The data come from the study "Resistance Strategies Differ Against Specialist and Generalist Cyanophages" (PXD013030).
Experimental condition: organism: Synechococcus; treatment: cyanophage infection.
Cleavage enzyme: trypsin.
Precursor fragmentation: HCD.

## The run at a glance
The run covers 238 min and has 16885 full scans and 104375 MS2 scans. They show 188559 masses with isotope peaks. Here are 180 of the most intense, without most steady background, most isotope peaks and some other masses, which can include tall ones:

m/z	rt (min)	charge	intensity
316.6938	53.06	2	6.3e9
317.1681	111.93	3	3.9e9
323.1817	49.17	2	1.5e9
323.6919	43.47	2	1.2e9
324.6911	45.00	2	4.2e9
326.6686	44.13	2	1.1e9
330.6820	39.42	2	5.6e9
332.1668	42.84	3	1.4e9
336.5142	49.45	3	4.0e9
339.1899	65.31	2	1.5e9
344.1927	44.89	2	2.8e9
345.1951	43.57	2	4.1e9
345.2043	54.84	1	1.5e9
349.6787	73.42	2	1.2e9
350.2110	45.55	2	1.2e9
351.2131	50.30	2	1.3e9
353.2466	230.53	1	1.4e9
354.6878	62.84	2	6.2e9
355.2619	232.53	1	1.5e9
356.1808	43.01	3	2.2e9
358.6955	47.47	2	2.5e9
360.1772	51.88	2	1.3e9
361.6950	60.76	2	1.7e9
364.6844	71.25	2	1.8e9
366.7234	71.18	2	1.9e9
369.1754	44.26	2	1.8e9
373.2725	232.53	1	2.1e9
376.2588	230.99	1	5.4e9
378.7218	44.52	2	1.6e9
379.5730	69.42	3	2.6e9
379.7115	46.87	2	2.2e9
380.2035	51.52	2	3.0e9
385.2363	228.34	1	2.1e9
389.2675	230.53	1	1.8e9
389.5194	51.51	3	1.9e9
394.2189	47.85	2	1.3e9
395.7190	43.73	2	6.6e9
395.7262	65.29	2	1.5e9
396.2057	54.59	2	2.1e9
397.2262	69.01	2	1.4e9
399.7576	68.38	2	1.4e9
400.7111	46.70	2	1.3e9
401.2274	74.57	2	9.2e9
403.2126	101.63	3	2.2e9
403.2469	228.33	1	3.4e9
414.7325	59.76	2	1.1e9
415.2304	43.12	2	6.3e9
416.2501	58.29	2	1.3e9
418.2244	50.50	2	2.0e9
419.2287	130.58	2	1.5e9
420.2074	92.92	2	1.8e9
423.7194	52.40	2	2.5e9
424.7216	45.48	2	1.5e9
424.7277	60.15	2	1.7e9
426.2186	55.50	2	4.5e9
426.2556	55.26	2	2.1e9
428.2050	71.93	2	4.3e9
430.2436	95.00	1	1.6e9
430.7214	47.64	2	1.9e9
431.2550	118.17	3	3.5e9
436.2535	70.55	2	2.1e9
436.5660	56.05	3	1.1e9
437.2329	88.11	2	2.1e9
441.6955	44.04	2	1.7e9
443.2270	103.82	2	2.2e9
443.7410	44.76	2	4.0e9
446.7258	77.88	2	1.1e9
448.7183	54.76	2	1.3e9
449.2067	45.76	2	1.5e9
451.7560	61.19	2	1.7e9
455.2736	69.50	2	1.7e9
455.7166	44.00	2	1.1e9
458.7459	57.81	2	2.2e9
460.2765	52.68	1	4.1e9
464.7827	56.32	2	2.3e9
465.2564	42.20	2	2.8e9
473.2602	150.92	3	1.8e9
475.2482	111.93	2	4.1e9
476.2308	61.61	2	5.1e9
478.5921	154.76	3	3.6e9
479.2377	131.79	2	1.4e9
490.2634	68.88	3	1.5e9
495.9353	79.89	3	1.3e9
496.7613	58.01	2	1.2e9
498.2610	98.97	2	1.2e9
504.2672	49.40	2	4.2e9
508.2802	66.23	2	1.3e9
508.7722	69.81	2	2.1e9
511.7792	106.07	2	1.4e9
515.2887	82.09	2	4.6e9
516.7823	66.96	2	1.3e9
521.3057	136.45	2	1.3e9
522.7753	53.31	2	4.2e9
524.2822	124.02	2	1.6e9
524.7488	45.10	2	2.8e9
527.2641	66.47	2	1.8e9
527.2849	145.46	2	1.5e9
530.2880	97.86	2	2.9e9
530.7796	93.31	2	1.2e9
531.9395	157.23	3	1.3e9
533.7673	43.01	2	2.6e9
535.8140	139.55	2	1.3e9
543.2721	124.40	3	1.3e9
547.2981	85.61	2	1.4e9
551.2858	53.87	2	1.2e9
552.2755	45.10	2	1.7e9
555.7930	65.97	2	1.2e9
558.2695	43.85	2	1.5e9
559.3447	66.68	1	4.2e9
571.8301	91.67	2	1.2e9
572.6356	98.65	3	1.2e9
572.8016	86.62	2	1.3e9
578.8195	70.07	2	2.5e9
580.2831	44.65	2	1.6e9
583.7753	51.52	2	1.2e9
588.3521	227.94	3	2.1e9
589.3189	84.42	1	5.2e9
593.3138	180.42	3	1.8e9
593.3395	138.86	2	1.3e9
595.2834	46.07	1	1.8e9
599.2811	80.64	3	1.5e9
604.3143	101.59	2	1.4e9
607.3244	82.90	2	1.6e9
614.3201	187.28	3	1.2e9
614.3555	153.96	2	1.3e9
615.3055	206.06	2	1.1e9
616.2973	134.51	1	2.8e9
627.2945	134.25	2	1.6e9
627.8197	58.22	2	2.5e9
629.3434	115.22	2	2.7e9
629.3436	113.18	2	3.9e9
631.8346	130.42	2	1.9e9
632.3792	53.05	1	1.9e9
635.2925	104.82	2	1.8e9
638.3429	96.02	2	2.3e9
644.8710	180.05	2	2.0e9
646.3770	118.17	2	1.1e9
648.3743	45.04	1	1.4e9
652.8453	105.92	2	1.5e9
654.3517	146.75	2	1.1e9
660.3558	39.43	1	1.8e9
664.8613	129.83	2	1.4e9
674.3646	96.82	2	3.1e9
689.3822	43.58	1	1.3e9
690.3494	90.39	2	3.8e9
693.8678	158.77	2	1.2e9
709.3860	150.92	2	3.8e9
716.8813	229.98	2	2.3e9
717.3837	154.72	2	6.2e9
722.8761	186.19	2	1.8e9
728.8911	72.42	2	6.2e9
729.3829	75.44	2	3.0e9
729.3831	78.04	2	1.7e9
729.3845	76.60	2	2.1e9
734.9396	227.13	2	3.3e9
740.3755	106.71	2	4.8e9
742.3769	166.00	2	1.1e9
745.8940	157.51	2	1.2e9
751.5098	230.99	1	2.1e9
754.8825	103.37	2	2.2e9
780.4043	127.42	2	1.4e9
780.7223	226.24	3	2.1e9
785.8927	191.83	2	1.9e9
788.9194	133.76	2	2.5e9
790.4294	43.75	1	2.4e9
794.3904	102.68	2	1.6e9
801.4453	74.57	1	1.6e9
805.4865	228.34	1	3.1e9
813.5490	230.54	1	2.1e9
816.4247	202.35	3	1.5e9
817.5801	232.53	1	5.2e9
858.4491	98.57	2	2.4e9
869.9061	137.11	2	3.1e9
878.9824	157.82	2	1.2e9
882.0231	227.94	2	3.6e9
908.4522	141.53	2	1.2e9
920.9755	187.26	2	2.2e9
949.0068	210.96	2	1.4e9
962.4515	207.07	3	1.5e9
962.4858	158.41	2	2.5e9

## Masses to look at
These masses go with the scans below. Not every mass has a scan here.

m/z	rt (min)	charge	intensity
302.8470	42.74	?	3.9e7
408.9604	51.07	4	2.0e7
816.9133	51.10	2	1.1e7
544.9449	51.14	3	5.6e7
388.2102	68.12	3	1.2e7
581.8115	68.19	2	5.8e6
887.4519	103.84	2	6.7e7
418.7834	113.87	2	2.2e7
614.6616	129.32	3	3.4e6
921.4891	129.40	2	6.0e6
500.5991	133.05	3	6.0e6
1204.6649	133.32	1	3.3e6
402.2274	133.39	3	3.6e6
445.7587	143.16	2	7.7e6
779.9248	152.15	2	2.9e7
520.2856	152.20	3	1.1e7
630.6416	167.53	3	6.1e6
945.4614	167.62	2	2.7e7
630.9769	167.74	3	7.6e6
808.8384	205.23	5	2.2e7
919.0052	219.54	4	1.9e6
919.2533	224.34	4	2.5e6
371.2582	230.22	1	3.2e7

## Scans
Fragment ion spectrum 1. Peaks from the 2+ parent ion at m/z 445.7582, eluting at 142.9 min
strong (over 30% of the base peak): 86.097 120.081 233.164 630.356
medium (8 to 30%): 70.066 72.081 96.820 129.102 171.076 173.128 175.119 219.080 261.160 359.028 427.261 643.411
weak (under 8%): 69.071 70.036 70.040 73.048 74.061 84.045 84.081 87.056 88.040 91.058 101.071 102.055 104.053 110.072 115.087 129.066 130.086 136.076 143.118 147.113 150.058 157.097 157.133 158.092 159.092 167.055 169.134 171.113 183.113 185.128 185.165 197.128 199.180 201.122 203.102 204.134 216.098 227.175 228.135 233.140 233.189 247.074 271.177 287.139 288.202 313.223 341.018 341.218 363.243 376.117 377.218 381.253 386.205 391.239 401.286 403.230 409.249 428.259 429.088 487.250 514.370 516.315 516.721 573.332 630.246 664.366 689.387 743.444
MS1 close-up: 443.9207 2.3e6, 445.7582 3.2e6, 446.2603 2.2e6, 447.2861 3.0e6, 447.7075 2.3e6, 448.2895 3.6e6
Match: FLGGILDR (0.98)
Matched peaks: Imm-L/I = 86.097; Imm-D = 88.040; Imm-F = 120.081; internal LG-CO = 143.118; y1-NH3 = 158.092; internal LG = 171.113; y1 = 175.119; internal IL-CO = 199.180; internal IL = 227.175; internal LGG = 228.135; a2 = 233.164; b2 = 261.160; internal LGGI = 341.218; y3-NH3 = 386.205; y3 = 403.230; y4 = 516.315; y5 = 573.332; y6 = 630.356; y7 = 743.444

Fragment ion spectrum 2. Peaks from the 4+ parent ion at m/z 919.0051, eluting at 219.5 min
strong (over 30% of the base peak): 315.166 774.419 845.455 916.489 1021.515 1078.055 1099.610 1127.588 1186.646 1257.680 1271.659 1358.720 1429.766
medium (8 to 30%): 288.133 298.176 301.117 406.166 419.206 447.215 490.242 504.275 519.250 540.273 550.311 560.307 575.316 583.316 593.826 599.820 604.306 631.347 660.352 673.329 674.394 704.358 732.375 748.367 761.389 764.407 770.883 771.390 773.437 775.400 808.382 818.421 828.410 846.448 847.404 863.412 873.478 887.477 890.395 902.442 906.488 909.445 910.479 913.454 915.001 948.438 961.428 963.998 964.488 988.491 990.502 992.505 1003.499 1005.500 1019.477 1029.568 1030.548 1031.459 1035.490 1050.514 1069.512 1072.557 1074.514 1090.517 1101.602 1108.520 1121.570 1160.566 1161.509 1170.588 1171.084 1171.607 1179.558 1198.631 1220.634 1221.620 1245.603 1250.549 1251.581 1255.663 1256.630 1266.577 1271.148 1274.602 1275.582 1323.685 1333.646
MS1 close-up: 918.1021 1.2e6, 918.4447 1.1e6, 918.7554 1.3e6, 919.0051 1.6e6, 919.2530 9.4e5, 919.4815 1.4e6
Match: SVQPGAPAAGAGLKPGDVITAINGVATASPTQVVATVER picked at isotope +2 (0.70) / SVQPGAPAAGAGLKPGDVITAIN(deam)GVATASPTQVVATVER picked at isotope +1 (0.15)
The 1 Da shift has two readings: isotope or deamidation.
Matched peaks for the leading candidate: b3 = 315.166; y4 = 504.275; b6 = 540.273; y10(2+) = 550.311; y5 = 575.316; y11(2+) = 593.826; b9-H2O = 761.389; b10-H2O = 818.421; b12 = 964.488; y10 = 1099.610; y11 = 1186.646; y12 = 1257.680; y13 = 1358.720; y14 = 1429.766

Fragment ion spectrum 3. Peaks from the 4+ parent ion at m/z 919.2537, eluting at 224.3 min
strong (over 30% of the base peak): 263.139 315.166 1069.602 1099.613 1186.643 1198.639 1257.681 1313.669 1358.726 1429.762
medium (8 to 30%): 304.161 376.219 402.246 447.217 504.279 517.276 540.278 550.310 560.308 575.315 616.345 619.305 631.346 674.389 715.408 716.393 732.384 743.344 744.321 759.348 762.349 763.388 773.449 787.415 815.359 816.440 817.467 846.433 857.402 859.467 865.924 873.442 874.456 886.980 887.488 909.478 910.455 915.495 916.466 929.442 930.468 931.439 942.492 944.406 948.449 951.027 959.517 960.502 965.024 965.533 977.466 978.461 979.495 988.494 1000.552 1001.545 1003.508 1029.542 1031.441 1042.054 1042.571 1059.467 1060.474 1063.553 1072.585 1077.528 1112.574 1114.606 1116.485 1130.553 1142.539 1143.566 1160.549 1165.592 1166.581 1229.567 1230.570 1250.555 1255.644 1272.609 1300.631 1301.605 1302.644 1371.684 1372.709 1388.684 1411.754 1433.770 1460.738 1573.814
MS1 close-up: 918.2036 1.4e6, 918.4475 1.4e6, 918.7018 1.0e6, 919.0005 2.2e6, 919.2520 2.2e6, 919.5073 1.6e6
Match: SVQPGAPAAGAGLKPGDVITAINGVATASPTQVVATVER picked at isotope +3 (0.75) / SVQPGAPAAGAGLKPGDVITAIN(deam)GVATASPTQVVATVER picked at isotope +2 (0.15)
The 1 Da shift has two readings: isotope or deamidation.
Matched peaks for the leading candidate: y2 = 304.161; b3 = 315.166; y4 = 504.279; b6 = 540.278; y10(2+) = 550.310; y5 = 575.315; y6 = 674.389; y7 = 773.449; b18(2+) = 787.415; y10 = 1099.613; y11 = 1186.643; b27-H2O(2+) = 1198.639; y12 = 1257.681; y13 = 1358.726; y14-H2O = 1411.754; y14 = 1429.762

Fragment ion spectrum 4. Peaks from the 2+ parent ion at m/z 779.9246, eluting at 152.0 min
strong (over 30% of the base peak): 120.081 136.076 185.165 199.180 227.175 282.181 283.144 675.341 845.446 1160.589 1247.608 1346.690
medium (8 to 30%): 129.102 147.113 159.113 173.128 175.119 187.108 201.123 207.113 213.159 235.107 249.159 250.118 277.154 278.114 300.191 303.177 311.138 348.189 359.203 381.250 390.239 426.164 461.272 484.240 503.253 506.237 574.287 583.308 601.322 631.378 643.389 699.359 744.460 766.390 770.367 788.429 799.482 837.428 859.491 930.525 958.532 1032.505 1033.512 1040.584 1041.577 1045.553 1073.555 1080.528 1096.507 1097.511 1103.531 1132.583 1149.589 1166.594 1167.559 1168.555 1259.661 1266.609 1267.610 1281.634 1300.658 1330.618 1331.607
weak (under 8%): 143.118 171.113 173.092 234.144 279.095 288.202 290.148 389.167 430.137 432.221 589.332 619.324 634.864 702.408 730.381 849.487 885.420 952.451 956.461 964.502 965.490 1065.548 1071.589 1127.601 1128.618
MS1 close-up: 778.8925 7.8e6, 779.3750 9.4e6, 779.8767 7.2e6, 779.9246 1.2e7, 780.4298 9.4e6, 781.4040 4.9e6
Match: VLSVSDIGITAAEQR (0.99)
Matched peaks: y1 = 175.119; a2 = 185.165; b2 = 213.159; b3-H2O = 282.181; b3 = 300.191; y2 = 303.177; b4-H2O = 381.250; internal SVSD = 389.167; y3 = 432.221; y4 = 503.253; y5 = 574.287; b6-H2O = 583.308; b6 = 601.322; y6 = 675.341; y14(2+) = 730.381; y7 = 788.429; y8 = 845.446; y9 = 958.532; y10 = 1073.555; y11 = 1160.589; y12 = 1259.661; y13 = 1346.690

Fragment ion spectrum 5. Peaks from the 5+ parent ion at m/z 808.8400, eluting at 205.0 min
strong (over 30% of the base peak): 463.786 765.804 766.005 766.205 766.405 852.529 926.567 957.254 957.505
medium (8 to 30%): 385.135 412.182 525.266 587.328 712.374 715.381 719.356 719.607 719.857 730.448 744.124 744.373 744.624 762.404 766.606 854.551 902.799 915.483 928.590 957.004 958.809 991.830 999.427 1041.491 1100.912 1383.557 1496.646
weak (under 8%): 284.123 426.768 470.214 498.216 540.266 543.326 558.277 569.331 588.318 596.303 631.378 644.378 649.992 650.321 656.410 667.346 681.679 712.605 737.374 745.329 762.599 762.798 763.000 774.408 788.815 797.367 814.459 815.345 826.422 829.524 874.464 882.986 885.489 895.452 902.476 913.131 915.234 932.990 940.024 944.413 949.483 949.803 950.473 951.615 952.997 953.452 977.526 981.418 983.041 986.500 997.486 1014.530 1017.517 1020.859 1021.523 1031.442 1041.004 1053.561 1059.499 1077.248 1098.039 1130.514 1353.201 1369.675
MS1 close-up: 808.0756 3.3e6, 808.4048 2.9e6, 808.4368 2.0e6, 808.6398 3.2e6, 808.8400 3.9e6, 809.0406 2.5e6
Match: VLPADQIAAVEPKPFNSASHSIFIAETDHVPVIASLPR picked at isotope +3 (0.35) / something else (0.65)
Matched peaks: y8(2+) = 426.768; y5 = 543.326; y6 = 656.410; y36(5+) = 765.804; y36(5+) isotope = 766.005; y36(5+) 2nd isotope = 766.205; y36(5+) 3rd isotope = 766.405; y8 = 852.529; y16-NH3(2+) = 874.464; y16(2+) = 882.986; y25(3+) = 902.476; y9 = 951.615; y27(3+) = 977.526; y18(2+) = 983.041; y29(3+) = 1053.561; y30(3+) = 1077.248; y31(3+) = 1100.912; y25(2+) = 1353.201

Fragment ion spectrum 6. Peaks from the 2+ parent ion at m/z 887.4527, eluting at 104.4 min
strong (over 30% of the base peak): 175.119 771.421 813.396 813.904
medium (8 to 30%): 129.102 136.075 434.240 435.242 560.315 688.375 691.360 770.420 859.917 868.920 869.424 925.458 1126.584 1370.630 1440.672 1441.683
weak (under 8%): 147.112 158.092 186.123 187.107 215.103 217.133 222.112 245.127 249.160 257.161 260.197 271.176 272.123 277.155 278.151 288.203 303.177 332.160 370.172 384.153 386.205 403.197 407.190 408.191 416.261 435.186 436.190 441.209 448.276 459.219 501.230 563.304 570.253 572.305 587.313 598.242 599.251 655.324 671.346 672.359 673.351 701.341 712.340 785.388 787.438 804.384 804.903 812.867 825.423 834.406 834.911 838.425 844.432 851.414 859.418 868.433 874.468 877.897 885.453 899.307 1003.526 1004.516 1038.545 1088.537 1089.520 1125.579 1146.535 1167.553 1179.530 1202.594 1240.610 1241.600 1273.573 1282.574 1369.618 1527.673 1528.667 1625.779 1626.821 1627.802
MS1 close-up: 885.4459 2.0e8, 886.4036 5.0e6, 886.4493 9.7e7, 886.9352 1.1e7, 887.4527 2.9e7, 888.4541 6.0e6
Match: no confident match

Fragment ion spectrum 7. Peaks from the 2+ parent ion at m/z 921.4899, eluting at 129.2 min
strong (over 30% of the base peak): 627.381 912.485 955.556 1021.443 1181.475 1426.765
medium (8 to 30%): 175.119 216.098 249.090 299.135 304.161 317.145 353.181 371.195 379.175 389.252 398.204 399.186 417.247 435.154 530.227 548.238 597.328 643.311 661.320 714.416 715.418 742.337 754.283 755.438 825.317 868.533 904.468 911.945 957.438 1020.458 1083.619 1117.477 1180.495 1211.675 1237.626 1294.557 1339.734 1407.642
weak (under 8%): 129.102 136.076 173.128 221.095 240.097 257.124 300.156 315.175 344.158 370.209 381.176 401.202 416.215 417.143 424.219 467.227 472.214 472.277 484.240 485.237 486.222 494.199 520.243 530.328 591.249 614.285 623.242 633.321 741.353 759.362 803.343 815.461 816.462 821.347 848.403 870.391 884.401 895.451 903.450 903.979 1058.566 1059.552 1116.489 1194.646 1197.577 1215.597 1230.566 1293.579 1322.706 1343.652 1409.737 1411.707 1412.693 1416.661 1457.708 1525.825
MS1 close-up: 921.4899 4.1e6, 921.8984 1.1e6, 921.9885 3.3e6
Match: QSTVSQQQSLQPLLER (0.99)
Matched peaks: y1 = 175.119; b2 = 216.098; internal QQ = 257.124; b3-H2O = 299.135; y2 = 304.161; b3 = 317.145; internal SQQ = 344.158; b4-H2O = 398.204; b4-NH3 = 399.186; b4 = 416.215; y3 = 417.247; internal SQQQ = 472.214; b5-H2O = 485.237; b5-NH3 = 486.222; y4 = 530.328; y10-H2O(2+) = 597.328; b6-NH3 = 614.285; y5 = 627.381; b7-H2O = 741.353; b7-NH3 = 742.337; y6 = 755.438; b7 = 759.362; y7 = 868.533; b8-NH3 = 870.391; prec-H2O(2+) = 912.485; y8 = 955.556; y9 = 1083.619; y10-NH3 = 1194.646; b11-H2O = 1197.577; y10 = 1211.675; b11 = 1215.597; y11-NH3 = 1322.706; y11 = 1339.734; y12-NH3 = 1409.737; y12 = 1426.765; y13 = 1525.825

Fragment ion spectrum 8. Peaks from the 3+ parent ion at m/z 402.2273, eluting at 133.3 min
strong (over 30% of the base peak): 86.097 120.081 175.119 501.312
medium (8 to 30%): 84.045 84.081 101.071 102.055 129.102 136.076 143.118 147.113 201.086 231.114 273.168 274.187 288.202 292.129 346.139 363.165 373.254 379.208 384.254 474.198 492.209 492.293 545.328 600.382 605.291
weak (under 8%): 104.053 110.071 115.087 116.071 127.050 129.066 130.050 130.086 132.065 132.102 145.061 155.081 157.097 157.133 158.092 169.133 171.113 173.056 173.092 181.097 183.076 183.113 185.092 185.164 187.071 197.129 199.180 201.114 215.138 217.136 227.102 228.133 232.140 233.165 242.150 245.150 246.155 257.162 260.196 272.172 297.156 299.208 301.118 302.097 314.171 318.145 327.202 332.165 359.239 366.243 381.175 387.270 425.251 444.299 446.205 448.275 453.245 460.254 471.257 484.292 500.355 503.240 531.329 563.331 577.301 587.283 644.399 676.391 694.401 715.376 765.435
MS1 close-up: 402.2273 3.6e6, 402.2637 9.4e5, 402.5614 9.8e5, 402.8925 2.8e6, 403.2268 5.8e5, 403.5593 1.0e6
Match: EAYQLVGAVVR (0.99)
Matched peaks: Imm-E-H2O = 84.045; Imm-L/I = 86.097; Imm-Q = 101.071; a1 = 102.055; internal GA = 129.066; internal VG-CO = 129.102; Imm-Y = 136.076; internal AV-CO = 143.118; internal VG = 157.097; y1-NH3 = 158.092; internal AV = 171.113; a2 = 173.092; y1 = 175.119; b2-H2O = 183.076; b2 = 201.086; internal VGA = 228.133; internal QL = 242.150; y2-NH3 = 257.162; y2 = 274.187; internal YQ = 292.129; internal VGAV = 327.202; b3-H2O = 346.139; internal AYQ = 363.165; y3 = 373.254; y4 = 444.299; b4-H2O = 474.198; y5-NH3 = 484.292; b4 = 492.209; y5 = 501.312; a5 = 577.301; b5-H2O = 587.283; y6 = 600.382; b5 = 605.291
Probable second peptide in the scan: LKGGDPFLFGR/3 at m/z 402.89, with y2 = 232.140; b3 = 299.208; y3 = 379.208; b5 = 471.257; y4 = 492.293; b7 = 715.376

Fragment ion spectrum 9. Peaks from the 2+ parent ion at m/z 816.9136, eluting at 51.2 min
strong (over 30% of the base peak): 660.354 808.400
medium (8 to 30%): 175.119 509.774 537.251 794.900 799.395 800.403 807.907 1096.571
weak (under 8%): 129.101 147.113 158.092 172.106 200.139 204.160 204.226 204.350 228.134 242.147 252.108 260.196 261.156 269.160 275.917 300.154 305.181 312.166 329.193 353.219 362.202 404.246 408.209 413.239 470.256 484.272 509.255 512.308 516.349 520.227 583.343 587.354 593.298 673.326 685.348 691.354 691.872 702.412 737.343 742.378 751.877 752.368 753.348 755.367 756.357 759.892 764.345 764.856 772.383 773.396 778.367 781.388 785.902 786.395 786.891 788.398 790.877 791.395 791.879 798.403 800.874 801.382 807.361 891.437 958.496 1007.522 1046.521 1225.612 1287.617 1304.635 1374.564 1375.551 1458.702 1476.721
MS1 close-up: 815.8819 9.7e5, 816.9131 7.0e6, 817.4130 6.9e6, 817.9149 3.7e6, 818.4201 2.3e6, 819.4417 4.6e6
Match: NHREPGSIGPGTTPGR (0.99)
Matched peaks: y1-NH3 = 158.092; y1 = 175.119; b2 = 252.108; internal TTP = 300.154; y3-NH3 = 312.166; y3 = 329.193; b3 = 408.209; a4 = 509.255; b4-NH3 = 520.227; b4 = 537.251; y14(2+) = 691.354; y8 = 742.378; y15(2+) = 759.892; b7 = 778.367; prec-H2O(2+) = 807.907; prec-NH3(2+) = 808.400; b8 = 891.437; y12 = 1096.571; y13 = 1225.612; b13-NH3 = 1287.617; b13 = 1304.635; b15 = 1458.702

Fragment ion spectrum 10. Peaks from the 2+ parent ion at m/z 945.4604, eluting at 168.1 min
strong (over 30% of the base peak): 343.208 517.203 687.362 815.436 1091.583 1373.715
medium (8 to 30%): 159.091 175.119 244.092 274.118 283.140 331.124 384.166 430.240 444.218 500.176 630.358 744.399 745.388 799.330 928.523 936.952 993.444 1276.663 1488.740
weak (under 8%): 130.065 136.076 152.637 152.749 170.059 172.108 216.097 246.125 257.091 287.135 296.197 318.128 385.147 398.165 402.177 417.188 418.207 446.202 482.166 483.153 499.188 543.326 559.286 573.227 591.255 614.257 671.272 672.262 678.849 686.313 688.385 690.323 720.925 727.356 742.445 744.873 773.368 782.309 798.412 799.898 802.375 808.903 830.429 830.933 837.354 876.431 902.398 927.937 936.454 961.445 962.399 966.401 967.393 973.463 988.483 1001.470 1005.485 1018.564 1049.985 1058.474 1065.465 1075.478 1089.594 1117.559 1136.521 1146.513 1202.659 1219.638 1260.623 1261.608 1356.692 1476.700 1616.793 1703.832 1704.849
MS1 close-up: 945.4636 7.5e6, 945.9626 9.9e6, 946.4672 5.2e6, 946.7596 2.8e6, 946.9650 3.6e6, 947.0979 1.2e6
Match: WSQDPGQYIANSLSPAR (0.99)
Matched peaks: Imm-Y = 136.076; Imm-W = 159.091; y1 = 175.119; internal SQ = 216.097; internal QD = 244.092; a2 = 246.125; b2 = 274.118; internal PGQ = 283.140; internal SQD = 331.124; y3 = 343.208; b3-H2O = 384.166; b3-NH3 = 385.147; internal QDPG = 398.165; b3 = 402.177; y4 = 430.240; internal PGQY = 446.202; b4-H2O = 499.188; b4-NH3 = 500.176; b4 = 517.203; y5 = 543.326; internal PGQYI = 559.286; b5 = 614.257; y6 = 630.358; b6 = 671.272; y13-NH3(2+) = 678.849; y13(2+) = 687.362; y7 = 744.399; y14(2+) = 744.873; b7-NH3 = 782.309; y8-NH3 = 798.412; b7 = 799.330; y15-H2O(2+) = 799.898; y15(2+) = 808.903; y8 = 815.436; y9 = 928.523; prec-H2O(2+) = 936.454; prec-NH3(2+) = 936.952; b8 = 962.399; b9 = 1075.478; y10 = 1091.583; b10 = 1146.513; y11 = 1219.638; y12 = 1276.663; y13-NH3 = 1356.692; y13 = 1373.715; y14 = 1488.740; y15 = 1616.793; y16 = 1703.832; y16 isotope = 1704.849

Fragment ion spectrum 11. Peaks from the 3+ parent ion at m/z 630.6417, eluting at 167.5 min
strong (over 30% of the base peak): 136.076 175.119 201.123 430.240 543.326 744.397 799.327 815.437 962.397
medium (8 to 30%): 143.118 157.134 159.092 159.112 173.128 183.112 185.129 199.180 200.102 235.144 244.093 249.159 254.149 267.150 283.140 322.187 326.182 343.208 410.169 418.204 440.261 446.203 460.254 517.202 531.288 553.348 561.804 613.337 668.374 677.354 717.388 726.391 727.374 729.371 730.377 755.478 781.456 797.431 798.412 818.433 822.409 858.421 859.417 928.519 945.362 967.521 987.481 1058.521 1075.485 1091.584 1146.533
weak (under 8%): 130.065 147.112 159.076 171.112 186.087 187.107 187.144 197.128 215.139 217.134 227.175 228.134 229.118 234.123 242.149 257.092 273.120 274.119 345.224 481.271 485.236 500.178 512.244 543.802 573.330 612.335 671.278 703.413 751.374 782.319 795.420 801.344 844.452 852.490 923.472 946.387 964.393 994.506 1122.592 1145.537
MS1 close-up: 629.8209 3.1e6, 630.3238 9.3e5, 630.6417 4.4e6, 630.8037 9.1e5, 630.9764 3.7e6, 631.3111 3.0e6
The same neutral mass as scan 10, in a different charge state. Recurring here: scan 10's y1, y3, y4, y5, y7, y8, y9 and y10.
Match: WSQDPGQYIANSLSPAR (0.99)
Matched peaks: Imm-Y = 136.076; internal IA-CO = 157.134; Imm-W = 159.092; internal SL-CO = 173.128; y1 = 175.119; internal SL-H2O = 183.112; internal IA = 185.129; internal GQ = 186.087; internal SL = 201.123; internal QD = 244.093; internal ANS = 273.120; b2 = 274.119; internal PGQ = 283.140; y3-NH3 = 326.182; y3 = 343.208; y4 = 430.240; internal PGQY = 446.203; b4-NH3 = 500.178; b4 = 517.202; y5 = 543.326; b6 = 671.278; y7-H2O = 726.391; y7-NH3 = 727.374; y7 = 744.397; y8-H2O = 797.431; y8-NH3 = 798.412; y8 = 815.437; y9 = 928.519; b8 = 962.397; b9 = 1075.485; y10 = 1091.584

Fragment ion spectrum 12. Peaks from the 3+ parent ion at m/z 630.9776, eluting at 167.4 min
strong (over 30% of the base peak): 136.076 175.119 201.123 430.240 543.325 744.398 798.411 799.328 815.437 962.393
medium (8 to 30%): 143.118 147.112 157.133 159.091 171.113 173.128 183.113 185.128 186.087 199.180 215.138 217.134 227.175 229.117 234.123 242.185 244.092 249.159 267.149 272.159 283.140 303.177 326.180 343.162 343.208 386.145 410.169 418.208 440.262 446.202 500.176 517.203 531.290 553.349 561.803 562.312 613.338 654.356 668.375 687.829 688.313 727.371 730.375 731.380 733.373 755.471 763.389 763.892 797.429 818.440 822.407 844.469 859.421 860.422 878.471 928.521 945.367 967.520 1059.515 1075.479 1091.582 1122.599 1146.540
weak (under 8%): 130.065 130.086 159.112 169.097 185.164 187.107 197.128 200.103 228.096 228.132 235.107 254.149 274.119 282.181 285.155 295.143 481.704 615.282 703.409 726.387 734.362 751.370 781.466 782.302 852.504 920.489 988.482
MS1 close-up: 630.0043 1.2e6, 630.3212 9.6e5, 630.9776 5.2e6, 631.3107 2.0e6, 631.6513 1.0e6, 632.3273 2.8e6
Match: WSQDPGQYIANSLSPAR picked at isotope +1 (0.99)
Matched peaks: Imm-Y = 136.076; internal IA-CO = 157.133; Imm-W = 159.091; internal PA = 169.097; internal SL-CO = 173.128; y1 = 175.119; internal SL-H2O = 183.113; internal IA = 185.128; internal GQ = 186.087; internal SL = 201.123; internal QD = 244.092; b2 = 274.119; internal PGQ = 283.140; y3-NH3 = 326.180; y3 = 343.208; y4 = 430.240; internal PGQY = 446.202; b4-NH3 = 500.176; b4 = 517.203; y5 = 543.325; y7-H2O = 726.387; y7-NH3 = 727.371; y7 = 744.398; b7-NH3 = 782.302; y8-H2O = 797.429; y8-NH3 = 798.411; y8 = 815.437; y9 = 928.521; b8-NH3 = 945.367; b8 = 962.393; b9 = 1075.479; y10 = 1091.582

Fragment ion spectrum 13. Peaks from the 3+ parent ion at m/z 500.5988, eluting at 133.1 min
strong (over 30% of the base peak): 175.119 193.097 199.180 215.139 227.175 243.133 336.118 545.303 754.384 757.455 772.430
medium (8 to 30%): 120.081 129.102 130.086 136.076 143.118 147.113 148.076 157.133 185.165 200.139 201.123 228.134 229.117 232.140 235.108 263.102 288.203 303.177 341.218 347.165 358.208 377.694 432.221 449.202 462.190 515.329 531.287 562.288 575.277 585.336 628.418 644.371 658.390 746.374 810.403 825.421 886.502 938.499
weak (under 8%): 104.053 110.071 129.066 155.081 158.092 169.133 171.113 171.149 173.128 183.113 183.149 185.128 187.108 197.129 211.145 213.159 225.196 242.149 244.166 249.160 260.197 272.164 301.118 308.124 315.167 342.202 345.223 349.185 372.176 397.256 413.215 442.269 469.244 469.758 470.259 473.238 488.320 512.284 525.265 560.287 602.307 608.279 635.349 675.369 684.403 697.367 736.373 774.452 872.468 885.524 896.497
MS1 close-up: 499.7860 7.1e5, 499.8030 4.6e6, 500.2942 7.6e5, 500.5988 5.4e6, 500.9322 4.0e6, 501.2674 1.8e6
Match: (cam)-YDILLAGGQDHLK (0.65) / YD(cam)ILLAGGQDHLK (0.05) / something else (0.30)
The doubt is over which residue is modified.
Matched peaks for the leading candidate: Imm-H = 110.071; y1-H2O = 129.102; y1-NH3 = 130.086; Imm-Y = 136.076; y1 = 147.113; a1 = 193.097; internal LAG = 242.149; y2 = 260.197; a2 = 308.124; b2 = 336.118; internal DIL = 342.202; y6(2+) = 349.185; y7(2+) = 377.694; y3 = 397.256; y8(2+) = 413.215; b3 = 449.202; y9(2+) = 469.758; y4 = 512.284; b4 = 562.288; b5 = 675.369; y6 = 697.367; y7-H2O = 736.373; y7 = 754.384; y8 = 825.421; y9 = 938.499

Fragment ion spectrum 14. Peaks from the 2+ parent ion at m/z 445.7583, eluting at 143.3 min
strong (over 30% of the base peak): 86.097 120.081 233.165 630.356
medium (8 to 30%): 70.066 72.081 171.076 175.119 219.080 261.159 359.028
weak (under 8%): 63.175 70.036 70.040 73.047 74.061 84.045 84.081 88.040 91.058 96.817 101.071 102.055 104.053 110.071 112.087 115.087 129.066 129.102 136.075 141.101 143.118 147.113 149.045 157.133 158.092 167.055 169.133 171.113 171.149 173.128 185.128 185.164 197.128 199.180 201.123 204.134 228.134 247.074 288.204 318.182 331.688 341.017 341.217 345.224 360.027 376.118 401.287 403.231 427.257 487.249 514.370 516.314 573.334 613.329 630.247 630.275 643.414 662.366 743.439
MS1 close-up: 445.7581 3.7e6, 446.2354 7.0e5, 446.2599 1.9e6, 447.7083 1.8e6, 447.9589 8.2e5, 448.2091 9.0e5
The same precursor as scan 1 and at about the same time. Shared peaks include that scan's b2, y1, y3, y4, y5, y6 and y7.
Match: FLGGILDR (0.99)
Matched peaks: Imm-L/I = 86.097; Imm-D = 88.040; Imm-R-NH3 = 112.087; Imm-F = 120.081; internal LG-CO = 143.118; y1-NH3 = 158.092; internal LG = 171.113; y1 = 175.119; internal LGG = 228.134; a2 = 233.165; b2 = 261.159; b3 = 318.182; internal LGGI = 341.217; y3 = 403.231; y4 = 516.314; y5 = 573.334; y6-NH3 = 613.329; y6 = 630.356; y7 = 743.439

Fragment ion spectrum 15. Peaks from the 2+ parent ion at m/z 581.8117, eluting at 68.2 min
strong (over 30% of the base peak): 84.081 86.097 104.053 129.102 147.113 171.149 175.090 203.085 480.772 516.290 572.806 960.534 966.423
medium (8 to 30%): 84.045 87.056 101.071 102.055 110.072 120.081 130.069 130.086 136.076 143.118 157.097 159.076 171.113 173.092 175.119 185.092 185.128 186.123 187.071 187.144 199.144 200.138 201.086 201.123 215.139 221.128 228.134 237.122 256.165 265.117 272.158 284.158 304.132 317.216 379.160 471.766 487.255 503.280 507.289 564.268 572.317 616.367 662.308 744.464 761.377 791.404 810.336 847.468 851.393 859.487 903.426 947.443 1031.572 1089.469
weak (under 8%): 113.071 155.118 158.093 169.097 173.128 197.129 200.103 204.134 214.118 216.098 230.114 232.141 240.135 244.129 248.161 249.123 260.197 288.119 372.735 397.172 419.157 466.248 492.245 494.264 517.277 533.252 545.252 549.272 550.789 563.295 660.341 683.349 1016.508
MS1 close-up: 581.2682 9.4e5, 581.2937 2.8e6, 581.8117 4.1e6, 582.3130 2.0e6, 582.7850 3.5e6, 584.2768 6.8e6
Match: MATDKLGEGIK (0.99)
Matched peaks: Imm-E-H2O = 84.045; Imm-K-NH3 = 84.081; Imm-L/I = 86.097; Imm-E = 102.055; Imm-M = 104.053; y1-H2O = 129.102; y1-NH3 = 130.086; internal LG-CO = 143.118; y1 = 147.113; internal GE-CO = 159.076; internal LG = 171.113; internal AT = 173.092; a2 = 175.090; internal GE = 187.071; b2 = 203.085; internal DK = 244.129; y2 = 260.197; internal ATD = 288.119; b3 = 304.132; y3 = 317.216; y7(2+) = 372.735; b4 = 419.157; y9-H2O(2+) = 471.766; y9(2+) = 480.772; y5 = 503.280; y10-H2O(2+) = 507.289; y10(2+) = 516.290; prec-H2O(2+) = 572.806; y6 = 616.367; b6 = 660.341; y7 = 744.464; y8 = 859.487; b9 = 903.426; y9 = 960.534; b10 = 1016.508; y10 = 1031.572

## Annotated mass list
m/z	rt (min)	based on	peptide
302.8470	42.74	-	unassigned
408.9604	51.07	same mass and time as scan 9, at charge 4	NHREPGSIGPGTTPGR
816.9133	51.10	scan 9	NHREPGSIGPGTTPGR
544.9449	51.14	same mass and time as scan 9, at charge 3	NHREPGSIGPGTTPGR
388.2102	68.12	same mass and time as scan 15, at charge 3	MATDKLGEGIK
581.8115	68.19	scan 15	MATDKLGEGIK
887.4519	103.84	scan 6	unassigned
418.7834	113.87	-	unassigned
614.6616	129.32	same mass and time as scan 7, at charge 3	QSTVSQQQSLQPLLER
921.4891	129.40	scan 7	QSTVSQQQSLQPLLER
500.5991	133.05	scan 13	(cam)-YDILLAGGQDHLK (uncertain)
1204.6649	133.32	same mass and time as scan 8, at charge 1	EAYQLVGAVVR
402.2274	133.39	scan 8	EAYQLVGAVVR
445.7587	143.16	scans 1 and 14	FLGGILDR
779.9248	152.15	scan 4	VLSVSDIGITAAEQR
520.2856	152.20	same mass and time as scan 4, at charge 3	VLSVSDIGITAAEQR
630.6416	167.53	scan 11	WSQDPGQYIANSLSPAR
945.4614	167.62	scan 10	WSQDPGQYIANSLSPAR
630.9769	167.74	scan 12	WSQDPGQYIANSLSPAR picked at isotope +1
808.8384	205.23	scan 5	VLPADQIAAVEPKPFNSASHSIFIAETDHVPVIASLPR picked at isotope +3 (only a guess)
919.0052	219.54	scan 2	SVQPGAPAAGAGLKPGDVITAINGVATASPTQVVATVER picked at isotope +2 (uncertain)
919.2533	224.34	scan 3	SVQPGAPAAGAGLKPGDVITAINGVATASPTQVVATVER picked at isotope +3 (uncertain)
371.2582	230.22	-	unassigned